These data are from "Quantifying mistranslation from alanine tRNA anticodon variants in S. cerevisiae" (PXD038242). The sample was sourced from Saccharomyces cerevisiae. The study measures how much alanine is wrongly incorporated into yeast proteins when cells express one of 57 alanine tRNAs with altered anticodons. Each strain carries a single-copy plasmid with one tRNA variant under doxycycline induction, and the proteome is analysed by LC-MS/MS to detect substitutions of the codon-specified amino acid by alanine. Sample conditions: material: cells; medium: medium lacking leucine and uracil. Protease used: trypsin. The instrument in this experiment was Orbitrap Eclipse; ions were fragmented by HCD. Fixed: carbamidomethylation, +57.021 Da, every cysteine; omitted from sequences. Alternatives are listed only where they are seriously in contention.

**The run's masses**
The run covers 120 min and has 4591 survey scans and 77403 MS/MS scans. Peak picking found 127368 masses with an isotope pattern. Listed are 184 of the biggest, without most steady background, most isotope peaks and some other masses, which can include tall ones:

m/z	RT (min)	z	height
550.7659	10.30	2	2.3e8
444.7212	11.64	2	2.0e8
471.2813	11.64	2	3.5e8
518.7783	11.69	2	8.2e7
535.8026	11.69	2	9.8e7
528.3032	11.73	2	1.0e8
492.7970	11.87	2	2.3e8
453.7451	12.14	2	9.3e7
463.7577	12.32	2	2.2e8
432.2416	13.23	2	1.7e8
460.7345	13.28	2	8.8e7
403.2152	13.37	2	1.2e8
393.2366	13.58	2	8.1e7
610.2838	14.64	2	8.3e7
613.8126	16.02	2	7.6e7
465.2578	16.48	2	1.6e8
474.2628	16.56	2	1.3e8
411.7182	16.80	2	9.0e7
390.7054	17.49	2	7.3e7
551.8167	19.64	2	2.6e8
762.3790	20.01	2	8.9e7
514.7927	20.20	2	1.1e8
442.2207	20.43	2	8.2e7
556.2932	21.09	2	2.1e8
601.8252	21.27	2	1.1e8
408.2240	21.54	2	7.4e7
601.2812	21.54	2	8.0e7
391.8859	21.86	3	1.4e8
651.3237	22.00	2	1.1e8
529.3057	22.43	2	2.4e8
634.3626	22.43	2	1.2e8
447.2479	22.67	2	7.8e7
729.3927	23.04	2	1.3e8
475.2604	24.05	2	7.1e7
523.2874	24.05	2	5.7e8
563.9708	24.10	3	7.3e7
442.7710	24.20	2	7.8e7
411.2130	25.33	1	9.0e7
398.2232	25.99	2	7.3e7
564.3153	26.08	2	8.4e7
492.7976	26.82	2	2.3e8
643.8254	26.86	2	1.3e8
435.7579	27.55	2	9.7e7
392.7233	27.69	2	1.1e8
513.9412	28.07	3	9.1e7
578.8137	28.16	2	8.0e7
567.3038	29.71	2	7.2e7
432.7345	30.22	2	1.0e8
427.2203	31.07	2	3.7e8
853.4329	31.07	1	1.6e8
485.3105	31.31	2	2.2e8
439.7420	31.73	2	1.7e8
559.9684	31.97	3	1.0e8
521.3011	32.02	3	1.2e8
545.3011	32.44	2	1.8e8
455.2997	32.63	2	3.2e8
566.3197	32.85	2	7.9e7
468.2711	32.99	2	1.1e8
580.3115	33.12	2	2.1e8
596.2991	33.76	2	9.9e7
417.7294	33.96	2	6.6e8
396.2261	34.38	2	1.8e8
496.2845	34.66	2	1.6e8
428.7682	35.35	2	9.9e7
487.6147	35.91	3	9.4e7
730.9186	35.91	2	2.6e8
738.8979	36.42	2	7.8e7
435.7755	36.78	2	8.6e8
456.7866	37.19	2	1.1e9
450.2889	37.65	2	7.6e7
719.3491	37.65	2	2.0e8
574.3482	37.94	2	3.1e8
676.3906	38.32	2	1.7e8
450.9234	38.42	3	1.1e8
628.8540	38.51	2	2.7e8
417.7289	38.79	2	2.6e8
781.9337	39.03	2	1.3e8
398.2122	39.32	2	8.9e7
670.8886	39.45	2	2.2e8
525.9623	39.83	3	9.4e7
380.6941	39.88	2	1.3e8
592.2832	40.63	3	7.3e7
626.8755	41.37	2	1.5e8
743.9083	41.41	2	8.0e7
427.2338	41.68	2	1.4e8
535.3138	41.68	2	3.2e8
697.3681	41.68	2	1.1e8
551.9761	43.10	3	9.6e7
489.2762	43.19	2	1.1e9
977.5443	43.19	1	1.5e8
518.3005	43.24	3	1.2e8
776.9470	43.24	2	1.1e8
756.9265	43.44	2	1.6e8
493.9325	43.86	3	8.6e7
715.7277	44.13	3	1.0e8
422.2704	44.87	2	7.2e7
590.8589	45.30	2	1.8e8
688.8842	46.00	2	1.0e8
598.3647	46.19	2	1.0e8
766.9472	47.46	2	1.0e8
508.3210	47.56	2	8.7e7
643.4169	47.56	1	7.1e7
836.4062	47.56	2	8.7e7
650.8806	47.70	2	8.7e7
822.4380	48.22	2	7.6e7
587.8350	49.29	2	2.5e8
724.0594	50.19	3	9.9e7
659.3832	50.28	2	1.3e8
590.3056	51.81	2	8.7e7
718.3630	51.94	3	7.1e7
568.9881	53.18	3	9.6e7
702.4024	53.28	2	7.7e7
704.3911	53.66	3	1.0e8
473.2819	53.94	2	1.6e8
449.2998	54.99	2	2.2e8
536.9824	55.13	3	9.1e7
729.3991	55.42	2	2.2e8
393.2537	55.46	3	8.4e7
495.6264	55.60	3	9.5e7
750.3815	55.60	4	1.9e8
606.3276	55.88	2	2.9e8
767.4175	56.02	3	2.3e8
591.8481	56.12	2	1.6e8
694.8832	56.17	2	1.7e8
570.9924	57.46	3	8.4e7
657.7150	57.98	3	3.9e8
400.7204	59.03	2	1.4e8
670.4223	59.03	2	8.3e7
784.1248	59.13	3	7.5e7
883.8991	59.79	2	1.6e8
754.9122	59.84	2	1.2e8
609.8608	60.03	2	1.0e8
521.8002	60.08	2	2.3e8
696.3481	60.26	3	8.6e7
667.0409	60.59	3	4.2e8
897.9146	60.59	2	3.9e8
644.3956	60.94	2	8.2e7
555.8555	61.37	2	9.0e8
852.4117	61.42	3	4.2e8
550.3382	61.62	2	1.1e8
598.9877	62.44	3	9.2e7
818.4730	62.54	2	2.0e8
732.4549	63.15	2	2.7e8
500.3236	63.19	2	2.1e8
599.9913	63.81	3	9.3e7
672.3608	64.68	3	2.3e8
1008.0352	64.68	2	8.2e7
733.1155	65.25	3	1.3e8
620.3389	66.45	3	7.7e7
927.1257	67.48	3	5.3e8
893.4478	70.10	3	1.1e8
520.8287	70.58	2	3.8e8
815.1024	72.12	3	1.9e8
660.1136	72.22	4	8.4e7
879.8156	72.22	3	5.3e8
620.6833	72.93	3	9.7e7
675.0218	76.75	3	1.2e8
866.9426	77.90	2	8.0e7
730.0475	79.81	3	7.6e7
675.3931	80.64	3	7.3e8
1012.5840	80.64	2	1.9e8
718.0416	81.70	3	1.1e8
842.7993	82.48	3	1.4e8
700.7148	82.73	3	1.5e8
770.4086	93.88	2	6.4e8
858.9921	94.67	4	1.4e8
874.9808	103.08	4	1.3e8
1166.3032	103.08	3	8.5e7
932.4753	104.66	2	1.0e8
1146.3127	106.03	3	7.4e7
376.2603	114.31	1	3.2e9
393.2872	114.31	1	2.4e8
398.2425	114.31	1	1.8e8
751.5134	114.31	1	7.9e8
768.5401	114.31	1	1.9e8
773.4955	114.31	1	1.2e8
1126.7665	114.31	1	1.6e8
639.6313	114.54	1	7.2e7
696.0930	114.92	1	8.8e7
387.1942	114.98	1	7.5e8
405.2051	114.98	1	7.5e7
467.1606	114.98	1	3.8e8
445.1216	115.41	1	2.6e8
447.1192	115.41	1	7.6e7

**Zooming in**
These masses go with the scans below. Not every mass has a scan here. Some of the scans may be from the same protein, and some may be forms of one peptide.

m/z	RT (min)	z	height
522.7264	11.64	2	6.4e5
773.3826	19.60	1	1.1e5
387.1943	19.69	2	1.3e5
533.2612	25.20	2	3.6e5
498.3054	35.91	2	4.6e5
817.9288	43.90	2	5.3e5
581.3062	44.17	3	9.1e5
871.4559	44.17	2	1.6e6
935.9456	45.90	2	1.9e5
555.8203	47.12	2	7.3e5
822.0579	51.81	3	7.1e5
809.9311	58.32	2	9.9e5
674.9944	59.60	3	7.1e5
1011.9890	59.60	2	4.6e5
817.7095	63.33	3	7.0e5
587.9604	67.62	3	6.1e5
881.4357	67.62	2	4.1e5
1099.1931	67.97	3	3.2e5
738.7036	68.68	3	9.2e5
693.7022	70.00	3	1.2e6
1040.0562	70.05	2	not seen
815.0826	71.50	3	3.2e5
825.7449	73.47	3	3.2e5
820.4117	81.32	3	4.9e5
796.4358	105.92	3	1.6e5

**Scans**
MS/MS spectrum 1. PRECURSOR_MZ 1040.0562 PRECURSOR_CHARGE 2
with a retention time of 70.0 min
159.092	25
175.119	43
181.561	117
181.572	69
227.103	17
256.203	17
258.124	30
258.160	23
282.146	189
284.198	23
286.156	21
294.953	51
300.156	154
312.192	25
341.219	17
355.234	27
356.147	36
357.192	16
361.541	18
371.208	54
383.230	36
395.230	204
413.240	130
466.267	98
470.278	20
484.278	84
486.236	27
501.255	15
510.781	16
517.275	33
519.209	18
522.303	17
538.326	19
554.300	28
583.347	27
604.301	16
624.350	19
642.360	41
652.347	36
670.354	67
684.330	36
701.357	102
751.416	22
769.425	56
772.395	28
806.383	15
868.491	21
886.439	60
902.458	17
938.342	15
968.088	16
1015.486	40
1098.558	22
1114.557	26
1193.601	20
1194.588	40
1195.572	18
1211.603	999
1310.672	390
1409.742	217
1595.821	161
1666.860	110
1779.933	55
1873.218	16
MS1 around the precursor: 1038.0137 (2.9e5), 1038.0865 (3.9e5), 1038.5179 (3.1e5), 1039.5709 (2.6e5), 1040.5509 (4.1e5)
Leading candidate: EK(ac)LAWVVPVENAPSGPSTR (very high, 99%)
Protein: 6-phosphogluconolactonase-like protein 2 (SOL2, P37262)
Matched peaks: 1211.603: y12; 1310.672: y13; 1409.742: y14; 395.230: b3-H2O; 282.146: b2-H2O; 1595.821: y15; 300.156: b2; 413.240: b3; 1666.860: y16; 701.357: y7; 466.267: b4-H2O; 484.278: b4; 670.354: b5; 886.439: y9; 769.425: b6; 1779.933: y17; 371.208: internal LAW; 175.119: y1; 642.360: a5; 1194.588: y12-NH3; 1015.486: y10; 684.330: y7-NH3; 652.347: b5-H2O; 517.275: y5; 258.124: internal AW; 772.395: y8; 355.234: internal K(ac)LA; 1114.557: y11; 159.092: imm W; 258.160: y2-H2O; 284.198: internal K(ac)L; 751.416: b6-H2O; 868.491: b7; 286.156: internal WV; 1193.601: y12-H2O; 470.278: internal LAWV; 902.458: b17^2; 256.203: internal K(ac)L-CO; 357.192: internal AWV; 604.301: y6

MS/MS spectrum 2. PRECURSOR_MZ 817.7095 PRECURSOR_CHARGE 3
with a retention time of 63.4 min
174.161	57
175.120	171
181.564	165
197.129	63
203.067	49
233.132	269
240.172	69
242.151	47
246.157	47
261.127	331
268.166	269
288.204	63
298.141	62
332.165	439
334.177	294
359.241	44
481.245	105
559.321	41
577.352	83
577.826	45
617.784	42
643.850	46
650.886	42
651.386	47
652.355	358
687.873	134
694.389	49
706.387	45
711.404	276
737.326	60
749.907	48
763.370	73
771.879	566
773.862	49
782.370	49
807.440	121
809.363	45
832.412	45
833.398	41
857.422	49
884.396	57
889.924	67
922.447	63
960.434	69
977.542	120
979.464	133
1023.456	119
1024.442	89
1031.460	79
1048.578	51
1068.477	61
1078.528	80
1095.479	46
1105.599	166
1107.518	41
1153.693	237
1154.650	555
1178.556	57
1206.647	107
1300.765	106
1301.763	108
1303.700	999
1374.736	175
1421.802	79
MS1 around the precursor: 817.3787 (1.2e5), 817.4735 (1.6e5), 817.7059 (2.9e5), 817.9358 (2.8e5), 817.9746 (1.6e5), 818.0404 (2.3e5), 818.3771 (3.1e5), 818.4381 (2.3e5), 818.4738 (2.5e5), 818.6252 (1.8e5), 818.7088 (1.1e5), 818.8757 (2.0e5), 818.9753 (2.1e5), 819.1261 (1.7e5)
Leading candidate: DSLDNEDVQLNLAHCYLEM(ox)R (high, 90%)
Protein: RNA polymerase-associated protein CTR9 (CTR9, P89105)
Matched peaks: 175.120: y1; 1024.442: y7; 960.434: y7-CH4SO; 298.141: b3-H2O; 1068.477: y17^2; 773.862: b14-H2O^2; 782.370: y12^2; 203.067: b2; 1095.479: y8

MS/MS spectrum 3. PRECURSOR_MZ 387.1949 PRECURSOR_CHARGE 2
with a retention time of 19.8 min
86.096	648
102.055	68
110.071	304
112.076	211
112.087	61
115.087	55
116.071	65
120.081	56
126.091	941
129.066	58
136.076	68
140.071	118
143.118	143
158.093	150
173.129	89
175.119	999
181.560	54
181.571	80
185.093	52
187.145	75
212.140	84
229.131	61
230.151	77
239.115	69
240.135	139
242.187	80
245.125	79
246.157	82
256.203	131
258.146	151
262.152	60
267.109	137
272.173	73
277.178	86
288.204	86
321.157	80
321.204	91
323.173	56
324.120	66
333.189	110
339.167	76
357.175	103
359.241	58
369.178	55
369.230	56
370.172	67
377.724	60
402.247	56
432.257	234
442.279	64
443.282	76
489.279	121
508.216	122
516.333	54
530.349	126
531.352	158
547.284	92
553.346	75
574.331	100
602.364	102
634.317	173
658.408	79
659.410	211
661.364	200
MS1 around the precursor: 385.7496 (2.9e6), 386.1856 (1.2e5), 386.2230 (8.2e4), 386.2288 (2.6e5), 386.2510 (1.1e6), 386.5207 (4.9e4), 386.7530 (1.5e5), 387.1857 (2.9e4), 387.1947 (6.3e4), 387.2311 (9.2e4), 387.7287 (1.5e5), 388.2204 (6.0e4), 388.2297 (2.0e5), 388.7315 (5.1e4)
Leading candidate: (ac)-PSDVASR (very high, 99%)
Protein: Peptidyl-prolyl cis-trans isomerase ESS1 (ESS1, P22696)
Matched peaks: 175.119: y1; 432.257: y4; 112.076: a1; 634.317: y6; 258.146: internal VAS; 158.093: y1-NH3; 240.135: internal VAS-H2O; 140.071: b1; 333.189: y3; 547.284: y5; 245.125: y2-NH3; 324.120: b3-H2O; 112.087: imm R-NH3; 262.152: y2

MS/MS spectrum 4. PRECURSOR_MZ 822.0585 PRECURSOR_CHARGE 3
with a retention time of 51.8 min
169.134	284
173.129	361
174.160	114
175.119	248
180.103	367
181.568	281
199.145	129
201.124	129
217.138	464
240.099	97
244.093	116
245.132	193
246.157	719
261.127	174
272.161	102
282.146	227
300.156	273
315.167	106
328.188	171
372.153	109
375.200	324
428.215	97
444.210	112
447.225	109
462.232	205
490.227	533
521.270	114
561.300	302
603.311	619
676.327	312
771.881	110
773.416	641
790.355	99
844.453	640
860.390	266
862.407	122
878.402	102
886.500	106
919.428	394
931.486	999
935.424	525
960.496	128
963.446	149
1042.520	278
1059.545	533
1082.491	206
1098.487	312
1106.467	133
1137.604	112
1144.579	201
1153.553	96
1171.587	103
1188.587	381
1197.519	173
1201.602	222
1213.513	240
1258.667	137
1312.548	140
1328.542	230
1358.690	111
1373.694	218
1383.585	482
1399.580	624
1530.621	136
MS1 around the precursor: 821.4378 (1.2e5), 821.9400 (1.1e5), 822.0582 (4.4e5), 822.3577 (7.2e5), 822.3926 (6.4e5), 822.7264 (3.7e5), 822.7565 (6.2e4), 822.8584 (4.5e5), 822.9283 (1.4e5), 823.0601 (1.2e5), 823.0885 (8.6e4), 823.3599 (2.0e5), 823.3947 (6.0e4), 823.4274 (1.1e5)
Leading candidate: SLNEQEEFEK(ac)EQSAK(ac)IDEAR (high, 90%)
Protein: RNA polymerase-associated protein CTR9 (CTR9, P89105)
Matched peaks: 931.486: y8; 246.157: y2; 773.416: y6; 844.453: y7; 603.311: y5; 490.227: y4; 1059.545: y9; 1188.587: y10; 173.129: a2; 375.200: y3; 1042.520: y9-NH3; 300.156: internal EK(ac); 175.119: y1; 282.146: internal EK(ac)-H2O; 1106.467: b9; 201.124: b2; 244.093: internal NE; 521.270: y9-H2O^2; 444.210: b4; 1358.690: y11; 447.225: internal FEK(ac); 372.153: internal NEQ; 315.167: b3; 272.161: internal EK(ac)-CO; 428.215: internal K(ac)EQ

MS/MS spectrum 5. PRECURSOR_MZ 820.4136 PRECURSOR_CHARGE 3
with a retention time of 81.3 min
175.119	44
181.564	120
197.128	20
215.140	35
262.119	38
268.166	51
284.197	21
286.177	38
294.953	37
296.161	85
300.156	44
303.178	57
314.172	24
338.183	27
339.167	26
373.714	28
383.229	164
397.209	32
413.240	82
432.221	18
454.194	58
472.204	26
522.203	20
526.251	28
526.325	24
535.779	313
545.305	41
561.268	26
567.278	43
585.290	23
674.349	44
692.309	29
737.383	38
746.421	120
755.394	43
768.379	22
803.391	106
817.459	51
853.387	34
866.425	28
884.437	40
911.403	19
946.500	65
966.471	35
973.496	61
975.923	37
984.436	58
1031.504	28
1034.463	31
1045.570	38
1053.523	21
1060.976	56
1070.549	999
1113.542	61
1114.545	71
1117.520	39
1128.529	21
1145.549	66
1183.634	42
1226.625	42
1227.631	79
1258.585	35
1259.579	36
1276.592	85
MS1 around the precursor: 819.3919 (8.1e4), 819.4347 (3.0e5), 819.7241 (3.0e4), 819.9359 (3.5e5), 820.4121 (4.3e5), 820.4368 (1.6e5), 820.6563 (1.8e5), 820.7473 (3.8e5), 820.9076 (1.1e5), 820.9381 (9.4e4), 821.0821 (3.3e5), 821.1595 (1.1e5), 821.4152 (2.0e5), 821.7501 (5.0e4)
Leading candidate: ELNDLK(ac)EFNMIPK(ac)EELEQR (high, 90%)
Protein: RNA polymerase-associated protein CTR9 (CTR9, P89105)
Matched peaks: 1070.549: y8; 535.779: y8^2; 803.391: y6; 1276.592: b10; 413.240: internal LK(ac)E; 1145.549: b9; 973.496: y7; 454.194: b4-H2O; 303.178: y2; 268.166: internal PK(ac); 300.156: internal K(ac)E; 175.119: y1; 674.349: y5; 567.278: b5-H2O; 755.394: b6; 1183.634: y9; 545.305: y4; 884.437: b7; 737.383: b6-H2O; 262.119: internal FN; 1259.579: b10-H2O M+1; 215.140: a2; 1258.585: b10-H2O; 397.209: internal PK(ac)E; 1031.504: b8; 526.251: internal PK(ac)EE; 866.425: b7-H2O; 472.204: b4; 561.268: internal K(ac)EFN; 339.167: b3-H2O; 585.290: b5; 768.379: internal PK(ac)EELE; 1128.529: b9-NH3; 1053.523: y8-NH3; 284.197: internal LK(ac); 522.203: internal EFNM; 432.221: y3

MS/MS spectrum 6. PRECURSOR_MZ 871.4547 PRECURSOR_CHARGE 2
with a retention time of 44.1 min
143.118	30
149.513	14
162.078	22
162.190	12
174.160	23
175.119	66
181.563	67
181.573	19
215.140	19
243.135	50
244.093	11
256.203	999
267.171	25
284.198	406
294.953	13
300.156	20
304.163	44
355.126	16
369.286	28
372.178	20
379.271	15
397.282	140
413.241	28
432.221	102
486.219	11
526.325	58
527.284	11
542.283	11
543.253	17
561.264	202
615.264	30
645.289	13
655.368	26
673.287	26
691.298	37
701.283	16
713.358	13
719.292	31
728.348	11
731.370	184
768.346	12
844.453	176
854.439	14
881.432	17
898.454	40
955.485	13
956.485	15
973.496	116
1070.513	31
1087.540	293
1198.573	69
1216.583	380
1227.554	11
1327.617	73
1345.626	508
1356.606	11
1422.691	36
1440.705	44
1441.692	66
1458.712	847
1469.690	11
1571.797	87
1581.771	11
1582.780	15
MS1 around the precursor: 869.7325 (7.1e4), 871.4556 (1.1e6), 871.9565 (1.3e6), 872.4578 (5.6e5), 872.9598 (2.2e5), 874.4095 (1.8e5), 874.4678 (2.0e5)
Leading candidate: K(ac)ILEENELK(ac)EQER (high, 90%)
Protein: a variant or close relative of RNA polymerase-associated protein CTR9 (CTR9, P89105)
Matched peaks: 256.203: a2; 1458.712: y11; 1345.626: y10; 284.198: b2; 1216.583: y9; 1087.540: y8; 561.264: y4; 731.370: y5; 844.453: y6; 397.282: b3; 973.496: y7; 432.221: y3; 1571.797: y12; 1327.617: y10-H2O; 1198.573: y9-H2O; 1441.692: y11-NH3; 175.119: y1; 526.325: b4; 243.135: internal LE; 1440.705: y11-H2O; 304.163: y2; 898.454: b7; 1070.513: y8-NH3; 143.118: a1; 413.241: internal ELK(ac); 369.286: a3; 655.368: b5; 267.171: b2-NH3; 300.156: internal K(ac)E; 372.178: internal LEE; 215.140: internal LE-CO; 881.432: b7-NH3; 543.253: y4-H2O; 379.271: b3-H2O; 956.485: y7-H2O M+1; 713.358: y5-H2O; 955.485: y7-H2O; 244.093: internal EN; 527.284: internal NELK(ac); 486.219: internal LEEN; 542.283: internal ELK(ac)E

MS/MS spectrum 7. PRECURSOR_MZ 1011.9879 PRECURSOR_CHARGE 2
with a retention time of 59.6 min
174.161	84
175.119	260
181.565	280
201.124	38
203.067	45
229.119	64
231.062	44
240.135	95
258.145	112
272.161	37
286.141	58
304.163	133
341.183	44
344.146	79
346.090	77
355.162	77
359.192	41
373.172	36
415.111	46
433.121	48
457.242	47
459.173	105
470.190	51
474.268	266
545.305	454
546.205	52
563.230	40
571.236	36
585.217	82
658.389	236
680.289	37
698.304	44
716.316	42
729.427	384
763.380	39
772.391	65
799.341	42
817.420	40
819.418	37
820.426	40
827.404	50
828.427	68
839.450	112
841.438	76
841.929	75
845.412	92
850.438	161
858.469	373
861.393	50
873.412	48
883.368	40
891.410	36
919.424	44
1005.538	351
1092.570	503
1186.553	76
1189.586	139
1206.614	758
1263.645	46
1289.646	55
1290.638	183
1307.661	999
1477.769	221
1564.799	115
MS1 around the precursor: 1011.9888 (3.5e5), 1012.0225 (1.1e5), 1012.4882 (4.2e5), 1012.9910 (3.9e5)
Leading candidate: LDDDSK(ac)TNSFEALAK(ac)ER (high, 90%)
Protein: Peptidyl-prolyl cis-trans isomerase ESS1 (ESS1, P22696)
Matched peaks: 1307.661: y11; 1206.614: y10; 1092.570: y9; 545.305: y4; 729.427: y6; 858.469: y7; 1005.538: y8; 474.268: y3; 175.119: y1; 658.389: y5; 1477.769: y12; 1290.638: y11-NH3; 1189.586: y10-NH3; 304.163: y2; 1564.799: y13; 258.145: internal SK(ac); 459.173: b4; 240.135: internal SK(ac)-H2O; 344.146: b3; 355.162: internal DSK(ac)-H2O; 346.090: internal DDD; 841.438: y7-NH3; 229.119: b2; 1289.646: y11-H2O; 546.205: b5; 433.121: internal DDDS; 457.242: y3-NH3; 203.067: internal DS; 231.062: internal DD; 698.304: b6-H2O; 341.183: internal SK(ac)T-H2O; 799.341: b7-H2O; 716.316: b6; 359.192: internal SK(ac)T; 201.124: a2; 272.161: internal K(ac)T; 373.172: internal DSK(ac)

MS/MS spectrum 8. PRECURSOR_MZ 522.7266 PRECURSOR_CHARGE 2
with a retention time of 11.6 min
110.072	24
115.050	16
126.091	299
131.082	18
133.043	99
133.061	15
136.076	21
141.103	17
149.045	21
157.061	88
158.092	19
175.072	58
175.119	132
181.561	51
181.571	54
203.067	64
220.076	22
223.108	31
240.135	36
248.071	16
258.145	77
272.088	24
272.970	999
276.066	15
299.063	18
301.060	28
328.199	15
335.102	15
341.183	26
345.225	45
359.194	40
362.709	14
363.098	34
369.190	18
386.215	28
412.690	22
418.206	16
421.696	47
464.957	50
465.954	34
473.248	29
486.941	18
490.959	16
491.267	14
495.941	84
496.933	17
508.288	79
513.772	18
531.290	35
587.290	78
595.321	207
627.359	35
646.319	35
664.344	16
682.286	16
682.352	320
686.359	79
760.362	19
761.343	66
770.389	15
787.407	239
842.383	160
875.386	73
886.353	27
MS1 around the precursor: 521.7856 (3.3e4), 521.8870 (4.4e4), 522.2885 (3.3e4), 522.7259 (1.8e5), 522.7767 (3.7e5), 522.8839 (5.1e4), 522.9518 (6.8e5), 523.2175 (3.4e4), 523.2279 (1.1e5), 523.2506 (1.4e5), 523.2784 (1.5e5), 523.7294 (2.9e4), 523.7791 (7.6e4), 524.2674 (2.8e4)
Leading candidate: SDCSSYK(ac)R (very high, 99%)
Protein: Peptidyl-prolyl cis-trans isomerase ESS1 (ESS1, P22696)
Matched peaks: 682.352: y5; 126.091: imm K(ac)-NH3; 595.321: y4; 842.383: y6; 175.119: y1; 133.043: imm C(cam); 508.288: y3; 203.067: b2; 175.072: a2; 421.696: y6^2; 345.225: y2; 363.098: b3; 412.690: y6-H2O^2; 136.076: imm Y; 158.092: y1-NH3; 664.344: y5-H2O; 328.199: y2-NH3; 335.102: a3; 491.267: y3-NH3

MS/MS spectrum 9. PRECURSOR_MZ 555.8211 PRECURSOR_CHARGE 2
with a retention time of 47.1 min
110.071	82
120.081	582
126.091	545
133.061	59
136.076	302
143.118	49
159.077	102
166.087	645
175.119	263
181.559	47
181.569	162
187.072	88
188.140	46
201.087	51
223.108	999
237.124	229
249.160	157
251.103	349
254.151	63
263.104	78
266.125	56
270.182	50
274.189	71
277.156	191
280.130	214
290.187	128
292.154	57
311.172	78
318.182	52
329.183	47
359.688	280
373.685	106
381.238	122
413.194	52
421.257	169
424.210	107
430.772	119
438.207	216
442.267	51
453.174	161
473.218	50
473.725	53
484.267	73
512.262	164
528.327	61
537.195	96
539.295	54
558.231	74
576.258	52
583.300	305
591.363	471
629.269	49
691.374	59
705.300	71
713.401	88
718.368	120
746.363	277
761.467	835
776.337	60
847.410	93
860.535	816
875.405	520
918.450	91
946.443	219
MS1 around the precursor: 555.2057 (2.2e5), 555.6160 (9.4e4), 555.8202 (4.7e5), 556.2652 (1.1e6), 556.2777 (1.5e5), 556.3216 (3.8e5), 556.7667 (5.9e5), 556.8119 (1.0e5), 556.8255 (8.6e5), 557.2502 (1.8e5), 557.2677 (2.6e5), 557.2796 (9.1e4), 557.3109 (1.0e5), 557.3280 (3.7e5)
Leading candidate: SYVK(ac)K(ac)FVR (high, 90%)
Protein: Protein disulfide-isomerase MPD1 (MPD1, Q12404)
Matched peaks: 223.108: a2; 761.467: y5; 860.535: y6; 120.081: imm F; 126.091: imm K(ac)-NH3; 591.363: y4; 251.103: b2; 136.076: imm Y; 175.119: y1; 421.257: y3; 290.187: internal K(ac)F-CO; 381.238: y5^2; 430.772: y6^2; 274.189: y2; 318.182: internal K(ac)F; 270.182: internal VK(ac); 143.118: imm K(ac)

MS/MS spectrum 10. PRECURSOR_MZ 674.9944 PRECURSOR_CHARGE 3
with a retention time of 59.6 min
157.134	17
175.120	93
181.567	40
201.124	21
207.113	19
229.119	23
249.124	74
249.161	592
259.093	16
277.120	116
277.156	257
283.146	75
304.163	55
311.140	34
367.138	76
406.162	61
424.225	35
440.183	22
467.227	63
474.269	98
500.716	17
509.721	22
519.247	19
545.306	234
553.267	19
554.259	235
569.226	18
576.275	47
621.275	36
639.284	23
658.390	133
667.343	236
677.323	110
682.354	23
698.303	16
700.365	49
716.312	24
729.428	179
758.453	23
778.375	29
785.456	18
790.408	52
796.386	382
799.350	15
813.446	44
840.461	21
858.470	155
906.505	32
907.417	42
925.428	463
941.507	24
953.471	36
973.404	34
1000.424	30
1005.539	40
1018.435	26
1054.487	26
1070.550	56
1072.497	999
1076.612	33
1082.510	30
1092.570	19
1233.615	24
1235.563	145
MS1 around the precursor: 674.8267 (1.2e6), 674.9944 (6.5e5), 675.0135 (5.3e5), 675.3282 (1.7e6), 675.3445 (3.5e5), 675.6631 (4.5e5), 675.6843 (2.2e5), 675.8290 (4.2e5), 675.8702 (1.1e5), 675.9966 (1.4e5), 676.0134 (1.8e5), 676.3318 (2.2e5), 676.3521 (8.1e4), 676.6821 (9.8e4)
The same neutral mass as scan 7, at another charge and at about the same time. Shared peaks include scan 7's y2, y3, y4, y5, y6, y7, y8 and y9.
Leading candidate: LDDDSK(ac)TNSFEALAK(ac)ER (high, 90%)
Protein: Peptidyl-prolyl cis-trans isomerase ESS1 (ESS1, P22696)
Matched peaks: 545.306: y4; 729.428: y6; 858.470: y7; 658.390: y5; 474.269: y3; 175.120: y1; 304.163: y2; 1005.539: y8; 1000.424: b9-H2O; 1018.435: b9; 716.312: b6; 229.119: b2; 509.721: b9^2; 201.124: a2; 840.461: y7-H2O; 1092.570: y9; 500.716: b9-H2O^2; 698.303: b6-H2O; 799.350: b7-H2O

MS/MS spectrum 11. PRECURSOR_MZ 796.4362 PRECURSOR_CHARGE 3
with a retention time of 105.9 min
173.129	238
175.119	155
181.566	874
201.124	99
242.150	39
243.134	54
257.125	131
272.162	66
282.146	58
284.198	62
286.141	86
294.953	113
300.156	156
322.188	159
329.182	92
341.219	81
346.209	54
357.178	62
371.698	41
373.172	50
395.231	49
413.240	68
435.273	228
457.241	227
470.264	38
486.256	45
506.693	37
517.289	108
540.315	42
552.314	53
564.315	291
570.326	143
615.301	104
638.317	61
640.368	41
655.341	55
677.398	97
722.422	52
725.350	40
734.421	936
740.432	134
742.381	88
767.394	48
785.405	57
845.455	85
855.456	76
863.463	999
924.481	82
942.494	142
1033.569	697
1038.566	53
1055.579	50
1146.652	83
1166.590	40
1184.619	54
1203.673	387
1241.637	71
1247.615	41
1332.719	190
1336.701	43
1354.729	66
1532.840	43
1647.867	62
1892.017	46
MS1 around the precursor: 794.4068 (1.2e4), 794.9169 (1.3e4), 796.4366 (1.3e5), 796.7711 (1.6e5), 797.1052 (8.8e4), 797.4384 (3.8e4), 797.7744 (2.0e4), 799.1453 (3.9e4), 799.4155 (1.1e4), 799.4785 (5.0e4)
Leading candidate: TVQQIK(ac)DSLEGLK(ac)EGLELFR (high, 90%)
Protein: RNA polymerase-associated protein CTR9 (CTR9, P89105)
Matched peaks: 863.463: y7; 734.421: y6; 1033.569: y8; 1203.673: y10; 564.315: y4; 173.129: a2; 435.273: y3; 457.241: b4; 1332.719: y11; 322.188: y2; 300.156: internal K(ac)E; 175.119: y1; 570.326: b5; 942.494: b8; 740.432: b6; 257.125: internal QQ; 517.289: y8^2; 201.124: b2; 677.398: y5; 329.182: b3; 286.141: internal K(ac)D; 845.455: y7-H2O; 1146.652: y9; 924.481: b8-H2O; 341.219: internal GLK(ac); 855.456: b7; 1241.637: b11; 413.240: internal LK(ac)E; 1354.729: b12; 272.162: internal K(ac)E-CO; 357.178: internal K(ac)EG; 284.198: internal IK(ac); 1647.867: y14; 282.146: internal K(ac)E-H2O; 243.134: internal LE; 1184.619: b10; 552.314: b5-H2O; 722.422: b6-H2O; 373.172: internal K(ac)DS; 1055.579: b9; 395.231: internal LK(ac)E-H2O; 486.256: internal IK(ac)DS; 1532.840: y13; 1336.701: b12-H2O; 540.315: internal QQIK(ac); 242.150: internal QI; 470.264: internal EGLK(ac)

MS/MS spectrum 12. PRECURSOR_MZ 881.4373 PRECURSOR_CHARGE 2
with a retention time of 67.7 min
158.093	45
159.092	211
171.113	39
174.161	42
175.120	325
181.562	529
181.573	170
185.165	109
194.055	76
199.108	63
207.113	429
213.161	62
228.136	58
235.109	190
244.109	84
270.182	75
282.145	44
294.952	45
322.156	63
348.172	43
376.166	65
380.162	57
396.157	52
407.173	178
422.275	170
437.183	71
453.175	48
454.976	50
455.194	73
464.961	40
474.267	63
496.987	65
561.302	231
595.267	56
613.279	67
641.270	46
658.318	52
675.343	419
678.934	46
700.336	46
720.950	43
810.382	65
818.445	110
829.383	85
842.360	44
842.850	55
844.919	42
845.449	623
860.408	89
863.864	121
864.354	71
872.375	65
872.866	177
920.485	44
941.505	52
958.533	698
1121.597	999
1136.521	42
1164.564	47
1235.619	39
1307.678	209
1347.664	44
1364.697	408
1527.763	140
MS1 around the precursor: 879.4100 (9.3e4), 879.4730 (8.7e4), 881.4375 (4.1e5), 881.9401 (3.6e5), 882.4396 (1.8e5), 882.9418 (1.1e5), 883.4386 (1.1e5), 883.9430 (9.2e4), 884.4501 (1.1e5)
Leading candidate: SFYGWYLK(ac)NSK(ac)ER (high, 90%)
Protein: RNA polymerase-associated protein CTR9 (CTR9, P89105)
Matched peaks: 1121.597: y8; 958.533: y7; 845.449: y6; 207.113: a2; 675.343: y5; 1364.697: y10; 175.120: y1; 561.302: y4; 159.092: imm W; 1307.678: y9; 235.109: b2; 407.173: internal YGW; 1527.763: y11; 244.109: internal GW; 455.194: b4; 437.183: b4-H2O; 613.279: a5; 474.267: y3; 380.162: b3-H2O; 658.318: y5-NH3; 941.505: y7-NH3; 641.270: b5; 158.093: y1-NH3; 1347.664: y10-NH3

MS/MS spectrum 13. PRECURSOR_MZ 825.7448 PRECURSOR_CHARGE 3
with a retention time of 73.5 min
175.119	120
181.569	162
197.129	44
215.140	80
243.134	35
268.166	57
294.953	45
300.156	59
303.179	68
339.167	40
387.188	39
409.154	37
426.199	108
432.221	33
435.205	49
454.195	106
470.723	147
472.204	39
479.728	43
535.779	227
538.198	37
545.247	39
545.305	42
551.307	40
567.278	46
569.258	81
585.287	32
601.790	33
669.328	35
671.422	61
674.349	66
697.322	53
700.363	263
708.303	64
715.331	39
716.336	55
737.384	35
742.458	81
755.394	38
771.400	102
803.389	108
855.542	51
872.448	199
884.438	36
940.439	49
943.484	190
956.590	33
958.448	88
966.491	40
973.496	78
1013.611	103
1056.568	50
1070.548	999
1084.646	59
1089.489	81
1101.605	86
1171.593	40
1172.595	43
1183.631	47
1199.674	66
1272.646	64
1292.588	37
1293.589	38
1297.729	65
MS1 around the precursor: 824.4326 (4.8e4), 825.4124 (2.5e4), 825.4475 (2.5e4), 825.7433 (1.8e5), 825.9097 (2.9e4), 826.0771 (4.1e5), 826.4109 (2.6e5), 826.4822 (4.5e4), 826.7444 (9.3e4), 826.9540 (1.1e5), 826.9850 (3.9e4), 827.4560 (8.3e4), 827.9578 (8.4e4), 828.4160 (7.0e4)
Against scan 5, this peptide measures about 15.99 Da heavier. The peaks in common include that scan's y3, y4, y5, y6, y7, y8, y8^2 and y9. Moved by the same mass: scan 5's b10 to 1292.588.
Leading candidate: ELNDLK(ac)EFNM(ox)IPK(ac)EELEQR (high, 90%)
Protein: RNA polymerase-associated protein CTR9 (CTR9, P89105)
Matched peaks: 1070.548: y8; 535.779: y8^2; 175.119: y1; 803.389: y6; 454.195: b4-H2O; 215.140: a2; 973.496: y7; 303.179: y2; 674.349: y5; 300.156: internal K(ac)E; 268.166: internal PK(ac); 1183.631: y9; 567.278: b5-H2O; 545.305: y4; 339.167: b3-H2O; 472.204: b4; 755.394: b6; 1293.589: b10 M+1; 538.198: internal EFNM(ox); 409.154: internal FNM(ox); 1292.588: b10; 884.438: b7; 243.134: b2; 737.384: b6-H2O; 432.221: y3; 585.287: b5

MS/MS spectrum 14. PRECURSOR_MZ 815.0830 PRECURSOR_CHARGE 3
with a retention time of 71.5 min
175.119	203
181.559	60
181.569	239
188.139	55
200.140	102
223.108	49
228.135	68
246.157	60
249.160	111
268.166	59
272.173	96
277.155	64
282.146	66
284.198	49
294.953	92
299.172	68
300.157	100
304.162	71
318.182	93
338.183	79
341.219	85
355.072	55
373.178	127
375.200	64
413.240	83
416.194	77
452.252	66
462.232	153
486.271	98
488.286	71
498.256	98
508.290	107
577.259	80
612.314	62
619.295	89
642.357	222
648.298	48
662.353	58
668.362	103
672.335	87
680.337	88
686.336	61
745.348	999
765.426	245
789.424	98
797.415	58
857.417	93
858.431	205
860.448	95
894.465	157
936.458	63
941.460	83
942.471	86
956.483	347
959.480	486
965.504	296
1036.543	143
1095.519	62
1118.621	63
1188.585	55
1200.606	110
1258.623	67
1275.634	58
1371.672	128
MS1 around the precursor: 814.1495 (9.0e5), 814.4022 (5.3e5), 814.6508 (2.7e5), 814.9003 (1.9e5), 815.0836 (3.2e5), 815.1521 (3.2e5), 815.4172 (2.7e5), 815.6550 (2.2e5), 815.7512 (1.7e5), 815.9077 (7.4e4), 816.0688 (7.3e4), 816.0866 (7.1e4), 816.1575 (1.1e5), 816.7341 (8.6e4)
Leading candidate: LYSIGGHEVPFGNITLPADSEAR (very high, 99%)
Protein: Uncharacterized protein YLR460C (YLR460C, P54007)
Matched peaks: 745.348: y7; 959.480: y9; 956.483: b9; 858.431: y8; 175.119: y1; 462.232: y4; 1371.672: b13; 373.178: y7^2; 249.160: a2; 1200.606: b11; 200.140: internal NI-CO; 857.417: b8; 577.259: y5; 416.194: internal PFGN; 228.135: internal NI; 375.200: y3; 277.155: b2; 686.336: b13^2; 246.157: y2; 223.108: y4-NH3^2; 648.298: y6

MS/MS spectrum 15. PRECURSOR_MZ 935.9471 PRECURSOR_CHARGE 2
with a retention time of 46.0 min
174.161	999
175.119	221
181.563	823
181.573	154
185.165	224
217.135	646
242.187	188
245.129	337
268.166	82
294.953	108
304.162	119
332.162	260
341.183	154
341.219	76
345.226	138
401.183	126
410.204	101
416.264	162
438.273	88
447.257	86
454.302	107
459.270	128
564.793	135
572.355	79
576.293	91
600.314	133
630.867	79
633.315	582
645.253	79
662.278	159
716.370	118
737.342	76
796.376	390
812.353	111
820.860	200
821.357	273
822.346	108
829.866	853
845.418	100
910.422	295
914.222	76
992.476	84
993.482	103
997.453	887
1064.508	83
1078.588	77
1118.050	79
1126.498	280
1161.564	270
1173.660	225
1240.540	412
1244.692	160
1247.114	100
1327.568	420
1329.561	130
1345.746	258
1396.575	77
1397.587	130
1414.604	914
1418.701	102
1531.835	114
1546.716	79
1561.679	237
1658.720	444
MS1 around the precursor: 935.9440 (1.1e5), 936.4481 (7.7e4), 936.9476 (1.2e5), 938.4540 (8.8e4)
Leading candidate: LVPFSSNESNYGCAK(ac)R (very high, 99%)
Protein: 6-phosphogluconolactonase-like protein 2 (SOL2, P37262)
Matched peaks: 1414.604: y12; 997.453: y8; 829.866: y14^2; 217.135: internal PF-CO; 633.315: y5; 1658.720: y14; 1327.568: y11; 1240.540: y10; 796.376: y6; 245.129: internal PF; 910.422: y7; 1126.498: y9; 821.357: y14-NH3^2; 332.162: internal PFS; 1561.679: y13; 185.165: a2; 175.119: y1; 820.860: y14-H2O^2; 416.264: y3; 662.278: internal PFSSNE; 345.226: y2; 1397.587: y12-NH3; 576.293: y4

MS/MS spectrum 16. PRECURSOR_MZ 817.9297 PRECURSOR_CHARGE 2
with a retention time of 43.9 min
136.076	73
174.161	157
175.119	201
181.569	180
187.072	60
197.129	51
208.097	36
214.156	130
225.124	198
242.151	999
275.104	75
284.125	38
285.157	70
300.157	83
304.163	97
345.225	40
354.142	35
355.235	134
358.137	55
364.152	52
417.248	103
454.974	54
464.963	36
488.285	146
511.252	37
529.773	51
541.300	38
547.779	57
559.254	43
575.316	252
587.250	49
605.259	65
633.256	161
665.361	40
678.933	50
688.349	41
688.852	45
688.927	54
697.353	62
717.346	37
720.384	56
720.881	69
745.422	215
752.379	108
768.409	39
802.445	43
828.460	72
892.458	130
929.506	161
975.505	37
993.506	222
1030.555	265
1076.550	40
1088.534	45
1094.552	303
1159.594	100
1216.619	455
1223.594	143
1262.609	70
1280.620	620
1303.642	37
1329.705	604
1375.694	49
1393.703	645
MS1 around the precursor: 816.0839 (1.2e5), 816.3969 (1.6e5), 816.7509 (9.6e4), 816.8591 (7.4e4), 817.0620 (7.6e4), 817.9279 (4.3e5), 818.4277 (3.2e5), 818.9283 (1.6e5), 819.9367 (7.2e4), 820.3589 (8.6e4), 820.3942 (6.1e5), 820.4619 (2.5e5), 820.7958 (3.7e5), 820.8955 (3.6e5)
Leading candidate: IQLGETTM(ox)K(ac)SALER (very high, 99%)
Protein: RNA polymerase-associated protein CTR9 (CTR9, P89105)
Matched peaks: 242.151: b2; 1393.703: y12; 1280.620: y11; 1329.705: y12-CH4SO; 1216.619: y11-CH4SO; 1094.552: y9; 1030.555: y9-CH4SO; 575.316: y5; 993.506: y8; 745.422: y6; 175.119: y1; 225.124: b2-NH3; 929.506: y8-CH4SO; 488.285: y4; 1223.594: y10; 355.235: b3; 892.458: y7; 214.156: a2; 752.379: y13-H2O^2; 417.248: y3; 1159.594: y10-CH4SO; 304.163: y2; 300.157: internal LGE; 828.460: y7-CH4SO; 1262.609: y11-H2O; 697.353: y12^2; 187.072: internal GE; 547.779: y9^2; 1375.694: y12-H2O; 688.852: y12-H2O^2 M+1; 688.349: y12-H2O^2; 665.361: y12-CH4SO^2; 1076.550: y9-H2O; 541.300: b5; 975.505: y8-H2O

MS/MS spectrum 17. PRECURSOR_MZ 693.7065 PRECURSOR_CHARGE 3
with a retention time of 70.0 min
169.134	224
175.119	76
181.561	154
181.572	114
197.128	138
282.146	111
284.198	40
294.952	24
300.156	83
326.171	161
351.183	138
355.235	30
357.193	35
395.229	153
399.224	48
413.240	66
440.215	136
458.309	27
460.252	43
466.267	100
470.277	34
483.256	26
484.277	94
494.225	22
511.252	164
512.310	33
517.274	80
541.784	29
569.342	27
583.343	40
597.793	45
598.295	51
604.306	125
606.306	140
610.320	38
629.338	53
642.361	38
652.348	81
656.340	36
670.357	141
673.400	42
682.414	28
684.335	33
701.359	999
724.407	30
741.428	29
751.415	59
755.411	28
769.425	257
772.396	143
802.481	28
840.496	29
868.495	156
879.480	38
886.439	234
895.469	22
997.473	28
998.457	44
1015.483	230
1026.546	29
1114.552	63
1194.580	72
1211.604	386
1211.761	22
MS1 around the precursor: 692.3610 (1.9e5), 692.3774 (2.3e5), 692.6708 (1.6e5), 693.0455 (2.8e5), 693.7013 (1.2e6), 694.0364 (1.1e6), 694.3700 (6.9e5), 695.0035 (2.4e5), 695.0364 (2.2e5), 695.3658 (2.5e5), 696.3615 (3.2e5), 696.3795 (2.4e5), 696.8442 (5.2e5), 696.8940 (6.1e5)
Same neutral mass as scan 1, at another charge and at about the same time. Recurring here: scan 1's y5, y6, y7, y8, y9, y10, y11 and y12.
Leading candidate: EK(ac)LAWVVPVENAPSGPSTR (very high, 98%)
Protein: 6-phosphogluconolactonase-like protein 2 (SOL2, P37262)
Matched peaks: 701.359: y7; 1211.604: y12; 769.425: b6; 886.439: y9; 1015.483: y10; 169.134: internal VP-CO; 511.252: internal PVENA; 326.171: internal PVE; 868.495: b7; 395.229: b3-H2O; 772.396: y8; 670.357: b5; 606.306: y12^2; 197.128: internal VP; 351.183: y7^2; 440.215: internal PVEN; 604.306: y6; 282.146: b2-H2O; 466.267: b4-H2O; 484.277: b4; 300.156: b2; 652.348: b5-H2O; 517.274: y5; 175.119: y1; 1194.580: y12-NH3; 413.240: b3; 1114.552: y11; 751.415: b6-H2O; 598.295: y12-NH3^2 M+1; 597.793: y12-NH3^2; 998.457: y10-NH3; 460.252: y4; 284.198: internal K(ac)L; 642.361: a5; 357.193: internal AWV; 470.277: internal LAWV; 684.335: y7-NH3; 355.235: internal K(ac)LA; 741.428: a6; 840.496: a7; 997.473: y10-H2O

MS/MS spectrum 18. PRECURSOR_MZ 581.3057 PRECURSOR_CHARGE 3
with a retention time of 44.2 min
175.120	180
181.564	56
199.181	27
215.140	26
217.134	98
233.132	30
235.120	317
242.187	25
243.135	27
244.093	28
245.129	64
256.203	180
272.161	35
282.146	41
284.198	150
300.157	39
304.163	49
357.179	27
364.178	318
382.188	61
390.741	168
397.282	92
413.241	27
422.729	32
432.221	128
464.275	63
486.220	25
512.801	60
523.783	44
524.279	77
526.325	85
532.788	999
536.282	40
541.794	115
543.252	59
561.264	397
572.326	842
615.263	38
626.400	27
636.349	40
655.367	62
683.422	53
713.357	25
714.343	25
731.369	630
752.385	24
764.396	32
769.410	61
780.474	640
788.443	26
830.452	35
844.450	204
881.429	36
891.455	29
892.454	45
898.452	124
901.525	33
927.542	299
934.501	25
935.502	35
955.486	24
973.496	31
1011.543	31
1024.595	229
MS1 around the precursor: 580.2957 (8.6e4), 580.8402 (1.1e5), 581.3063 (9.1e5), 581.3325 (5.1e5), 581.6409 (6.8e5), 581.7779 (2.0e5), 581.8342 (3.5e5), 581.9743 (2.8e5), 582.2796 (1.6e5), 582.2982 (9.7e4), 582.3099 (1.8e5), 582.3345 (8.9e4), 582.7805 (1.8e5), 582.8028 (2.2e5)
The same neutral mass as scan 6, in a different charge state and at about the same time. The peaks in common include that scan's b7, y1, y2, y3, y4, y5, y6 and y7.
Leading candidate: K(ac)ILEENELK(ac)EQER (high, 90%)
Protein: a variant or close relative of RNA polymerase-associated protein CTR9 (CTR9, P89105)
Matched peaks: 731.369: y5; 561.264: y4; 844.450: y6; 175.120: y1; 256.203: a2; 284.198: b2; 432.221: y3; 898.452: b7; 397.282: b3; 526.325: b4; 655.367: b5; 769.410: b6; 543.252: y4-H2O; 304.163: y2; 881.429: b7-NH3; 422.729: y6^2; 1011.543: b8; 973.496: y7; 413.241: internal ELK(ac); 357.179: internal NEL; 714.343: y5-NH3; 486.220: internal LEEN; 713.357: y5-H2O; 752.385: b6-NH3; 955.486: y7-H2O

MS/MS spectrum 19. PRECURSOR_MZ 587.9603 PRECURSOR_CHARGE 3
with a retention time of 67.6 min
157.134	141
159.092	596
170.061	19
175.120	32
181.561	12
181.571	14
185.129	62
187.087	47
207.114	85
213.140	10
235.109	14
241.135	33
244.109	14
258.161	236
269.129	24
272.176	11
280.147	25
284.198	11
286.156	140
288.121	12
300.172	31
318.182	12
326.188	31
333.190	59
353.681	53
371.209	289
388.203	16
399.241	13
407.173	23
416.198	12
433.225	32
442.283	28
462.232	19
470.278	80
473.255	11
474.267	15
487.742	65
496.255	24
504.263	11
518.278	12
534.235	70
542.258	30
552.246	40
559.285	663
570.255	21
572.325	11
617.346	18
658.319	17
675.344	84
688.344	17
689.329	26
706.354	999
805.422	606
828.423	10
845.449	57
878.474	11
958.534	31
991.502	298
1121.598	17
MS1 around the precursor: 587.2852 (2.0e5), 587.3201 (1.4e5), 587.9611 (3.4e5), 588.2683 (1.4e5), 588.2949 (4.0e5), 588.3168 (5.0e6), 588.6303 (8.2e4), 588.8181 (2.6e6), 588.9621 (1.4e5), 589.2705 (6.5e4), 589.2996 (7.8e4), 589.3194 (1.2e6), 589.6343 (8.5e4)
The same neutral mass as scan 12, in a different charge state and at about the same time. The peaks in common include scan 12's b2, y1, y3, y5, y6, y7 and y8.
Leading candidate: SFYGWYLK(ac)NSK(ac)ER (moderate, 75%); else other (very low, 25%)
Protein: RNA polymerase-associated protein CTR9 (CTR9, P89105), if the peptide is right
Matched peaks: 159.092: imm W; 207.114: a2; 675.344: y5; 845.449: y6; 175.120: y1; 958.534: y7; 407.173: internal YGW; 658.319: y5-NH3; 1121.598: y8; 474.267: y3; 235.109: b2; 828.423: y6-NH3

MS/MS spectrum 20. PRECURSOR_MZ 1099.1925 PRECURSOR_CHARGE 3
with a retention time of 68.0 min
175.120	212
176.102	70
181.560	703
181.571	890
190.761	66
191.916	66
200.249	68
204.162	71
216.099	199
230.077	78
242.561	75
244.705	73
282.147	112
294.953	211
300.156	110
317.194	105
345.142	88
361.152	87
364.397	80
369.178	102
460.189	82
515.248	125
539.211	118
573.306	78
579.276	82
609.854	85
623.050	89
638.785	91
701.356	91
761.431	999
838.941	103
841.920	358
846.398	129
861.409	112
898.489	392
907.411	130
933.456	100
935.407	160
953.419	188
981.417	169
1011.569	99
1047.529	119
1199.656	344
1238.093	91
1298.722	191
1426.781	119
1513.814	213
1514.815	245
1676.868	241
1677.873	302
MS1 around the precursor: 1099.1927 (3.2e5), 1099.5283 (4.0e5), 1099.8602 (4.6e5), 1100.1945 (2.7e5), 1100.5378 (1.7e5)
Leading candidate: TNEK(ac)NDCEK(ac)SESIYSQVTSLHPAYIAAR (low, 40%); else other (low, 60%)
Protein: RNA polymerase-associated protein CTR9 (CTR9, P89105), if the peptide is right
Matched peaks: 761.431: y7; 898.489: y8; 1199.656: y11; 1677.873: y15 M+1; 1514.815: y14 M+1; 1676.868: y15; 1513.814: y14; 175.120: y1; 216.099: b2; 1298.722: y12; 515.248: b4; 1426.781: y13; 317.194: y3; 838.941: y15^2; 1011.569: y9; 345.142: b3; 460.189: internal CEK(ac)

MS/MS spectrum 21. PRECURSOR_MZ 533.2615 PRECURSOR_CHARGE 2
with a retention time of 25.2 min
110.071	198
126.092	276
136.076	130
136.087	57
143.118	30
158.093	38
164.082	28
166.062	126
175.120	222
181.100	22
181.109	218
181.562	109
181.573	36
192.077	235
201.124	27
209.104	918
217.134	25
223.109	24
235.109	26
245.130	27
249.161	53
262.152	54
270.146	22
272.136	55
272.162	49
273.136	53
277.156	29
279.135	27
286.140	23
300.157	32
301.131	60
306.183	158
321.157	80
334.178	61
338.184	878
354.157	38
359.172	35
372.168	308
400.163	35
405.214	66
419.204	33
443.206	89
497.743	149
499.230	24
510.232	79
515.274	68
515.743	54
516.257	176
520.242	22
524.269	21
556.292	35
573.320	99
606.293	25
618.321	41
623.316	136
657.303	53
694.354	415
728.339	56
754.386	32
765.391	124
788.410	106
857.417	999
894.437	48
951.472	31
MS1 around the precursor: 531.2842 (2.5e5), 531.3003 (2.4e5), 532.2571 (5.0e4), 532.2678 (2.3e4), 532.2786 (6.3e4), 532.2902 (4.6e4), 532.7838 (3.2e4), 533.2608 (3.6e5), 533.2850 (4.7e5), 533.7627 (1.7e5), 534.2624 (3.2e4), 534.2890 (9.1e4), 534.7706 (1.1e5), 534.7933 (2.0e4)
Leading candidate: AHYALGDYR (very high, 99%)
Protein: RNA polymerase-associated protein CTR9 (CTR9, P89105)
Matched peaks: 857.417: y7; 209.104: b2; 338.184: y2; 694.354: y6; 372.168: b3; 175.120: y1; 181.109: a2; 110.071: imm H; 497.743: y8^2; 623.316: y5; 136.076: imm Y; 443.206: b4; 321.157: y2-NH3; 510.232: y4; 405.214: internal YALG; 301.131: internal HY; 728.339: b7; 273.136: internal HY-CO; 354.157: b3-H2O; 158.093: y1-NH3; 556.292: b5; 235.109: internal YA; 606.293: y5-NH3; 286.140: internal LGD

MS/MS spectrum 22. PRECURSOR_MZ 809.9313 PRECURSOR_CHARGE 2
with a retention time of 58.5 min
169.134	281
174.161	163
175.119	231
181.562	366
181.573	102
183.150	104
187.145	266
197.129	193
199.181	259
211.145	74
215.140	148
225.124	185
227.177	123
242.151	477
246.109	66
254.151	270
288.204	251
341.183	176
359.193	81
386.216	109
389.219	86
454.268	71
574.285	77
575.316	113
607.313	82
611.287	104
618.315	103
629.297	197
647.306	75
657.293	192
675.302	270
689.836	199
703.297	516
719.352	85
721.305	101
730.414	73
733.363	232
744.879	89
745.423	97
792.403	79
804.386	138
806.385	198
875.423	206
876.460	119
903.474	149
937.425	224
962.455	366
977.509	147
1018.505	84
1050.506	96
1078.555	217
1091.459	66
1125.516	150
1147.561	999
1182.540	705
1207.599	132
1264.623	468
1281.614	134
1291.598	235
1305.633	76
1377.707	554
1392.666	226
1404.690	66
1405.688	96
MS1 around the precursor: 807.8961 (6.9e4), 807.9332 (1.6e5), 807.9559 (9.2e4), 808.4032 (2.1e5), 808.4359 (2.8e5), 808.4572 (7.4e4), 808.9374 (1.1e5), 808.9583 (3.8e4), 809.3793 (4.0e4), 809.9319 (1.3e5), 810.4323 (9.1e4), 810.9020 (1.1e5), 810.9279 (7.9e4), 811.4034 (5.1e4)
Compared with scan 16, this peptide measures about 16.00 Da lighter. The peaks in common include scan 16's b2, y1, y5 and y6. Shifted by that mass: scan 16's y7 to 876.460, y8 to 977.509, y9 to 1078.555, y10 to 1207.599, y11 to 1264.623.
Leading candidate: IQLGETTMK(ac)SALER (very high, 99%)
Protein: RNA polymerase-associated protein CTR9 (CTR9, P89105)
Matched peaks: 1377.707: y12; 242.151: b2; 1264.623: y11; 175.119: y1; 1078.555: y9; 225.124: b2-NH3; 977.509: y8; 1207.599: y10; 876.460: y7; 575.316: y5; 745.423: y6; 744.879: y13-NH3^2

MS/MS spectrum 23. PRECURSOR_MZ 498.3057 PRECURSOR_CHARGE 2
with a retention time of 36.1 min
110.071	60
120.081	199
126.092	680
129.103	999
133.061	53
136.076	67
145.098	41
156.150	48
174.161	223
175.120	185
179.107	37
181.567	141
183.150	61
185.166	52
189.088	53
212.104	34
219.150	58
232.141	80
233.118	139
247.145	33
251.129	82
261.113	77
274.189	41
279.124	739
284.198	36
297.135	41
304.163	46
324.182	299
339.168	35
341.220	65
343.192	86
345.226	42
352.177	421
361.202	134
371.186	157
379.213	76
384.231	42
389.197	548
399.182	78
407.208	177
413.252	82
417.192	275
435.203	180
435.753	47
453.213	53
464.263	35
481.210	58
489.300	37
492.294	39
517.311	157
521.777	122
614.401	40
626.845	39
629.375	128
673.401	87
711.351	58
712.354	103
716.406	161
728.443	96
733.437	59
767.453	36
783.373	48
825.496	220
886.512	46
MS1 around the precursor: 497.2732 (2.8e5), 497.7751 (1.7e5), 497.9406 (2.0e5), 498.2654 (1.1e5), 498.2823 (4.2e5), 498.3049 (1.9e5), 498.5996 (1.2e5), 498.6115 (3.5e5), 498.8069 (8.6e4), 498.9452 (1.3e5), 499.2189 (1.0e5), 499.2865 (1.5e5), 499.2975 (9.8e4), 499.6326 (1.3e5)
Leading candidate: K(ac)PNNLLVR (high, 90%)
Protein: Protein PDC2 (PDC2, P32896)
Matched peaks: 126.092: imm K(ac)-NH3; 825.496: y7; 175.120: y1; 728.443: y6; 413.252: y7^2; 274.189: y2; 614.401: y5; 489.300: parent-H2O^2

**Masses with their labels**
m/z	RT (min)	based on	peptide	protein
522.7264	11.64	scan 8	SDCSSYK(ac)R	ESS1
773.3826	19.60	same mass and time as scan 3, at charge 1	(ac)-PSDVASR	ESS1
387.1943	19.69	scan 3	(ac)-PSDVASR	ESS1
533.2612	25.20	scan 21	AHYALGDYR	CTR9
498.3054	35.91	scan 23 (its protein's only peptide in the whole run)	K(ac)PNNLLVR	PDC2 (rests on one peptide)
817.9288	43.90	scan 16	IQLGETTM(ox)K(ac)SALER	CTR9
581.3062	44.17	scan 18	K(ac)ILEENELK(ac)EQER	a variant or close relative of CTR9
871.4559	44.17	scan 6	K(ac)ILEENELK(ac)EQER	a variant or close relative of CTR9
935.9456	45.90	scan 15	LVPFSSNESNYGCAK(ac)R	SOL2
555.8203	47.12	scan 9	SYVK(ac)K(ac)FVR	MPD1
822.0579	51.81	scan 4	SLNEQEEFEK(ac)EQSAK(ac)IDEAR	CTR9
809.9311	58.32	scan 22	IQLGETTMK(ac)SALER	CTR9
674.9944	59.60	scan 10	LDDDSK(ac)TNSFEALAK(ac)ER	ESS1
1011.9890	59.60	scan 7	LDDDSK(ac)TNSFEALAK(ac)ER	ESS1
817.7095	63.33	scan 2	DSLDNEDVQLNLAHCYLEM(ox)R	CTR9
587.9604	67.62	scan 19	SFYGWYLK(ac)NSK(ac)ER (uncertain)	CTR9, if the peptide is right
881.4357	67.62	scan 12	SFYGWYLK(ac)NSK(ac)ER	CTR9
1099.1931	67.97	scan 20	TNEK(ac)NDCEK(ac)SESIYSQVTSLHPAYIAAR (only a guess)	CTR9, if the peptide is right
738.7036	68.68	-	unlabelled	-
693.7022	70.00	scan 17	EK(ac)LAWVVPVENAPSGPSTR	SOL2
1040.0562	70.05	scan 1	EK(ac)LAWVVPVENAPSGPSTR	SOL2
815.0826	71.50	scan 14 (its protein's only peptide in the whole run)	LYSIGGHEVPFGNITLPADSEAR	YLR460C (rests on one peptide)
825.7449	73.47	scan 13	ELNDLK(ac)EFNM(ox)IPK(ac)EELEQR	CTR9
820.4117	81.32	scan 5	ELNDLK(ac)EFNMIPK(ac)EELEQR	CTR9
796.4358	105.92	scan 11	TVQQIK(ac)DSLEGLK(ac)EGLELFR	CTR9

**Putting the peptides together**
- Scans 1, 15 and 17: 2 peptides of 6-phosphogluconolactonase-like protein 2 (SOL2, P37262). These scans cover residues 125-140 and 219-237 of its 315 residues.
- Scans 2, 4, 5, 6, 11, 12, 13, 16, 18, 21 and 22: 8 peptides of RNA polymerase-associated protein CTR9 (CTR9, P89105) or of its close relatives. Scans 19 and 20 may belong here too.
- Scans 3, 7, 8 and 10: 3 peptides of Peptidyl-prolyl cis-trans isomerase ESS1 (ESS1, P22696). These scans cover residues 2-8 and 101-125 of its 170 residues.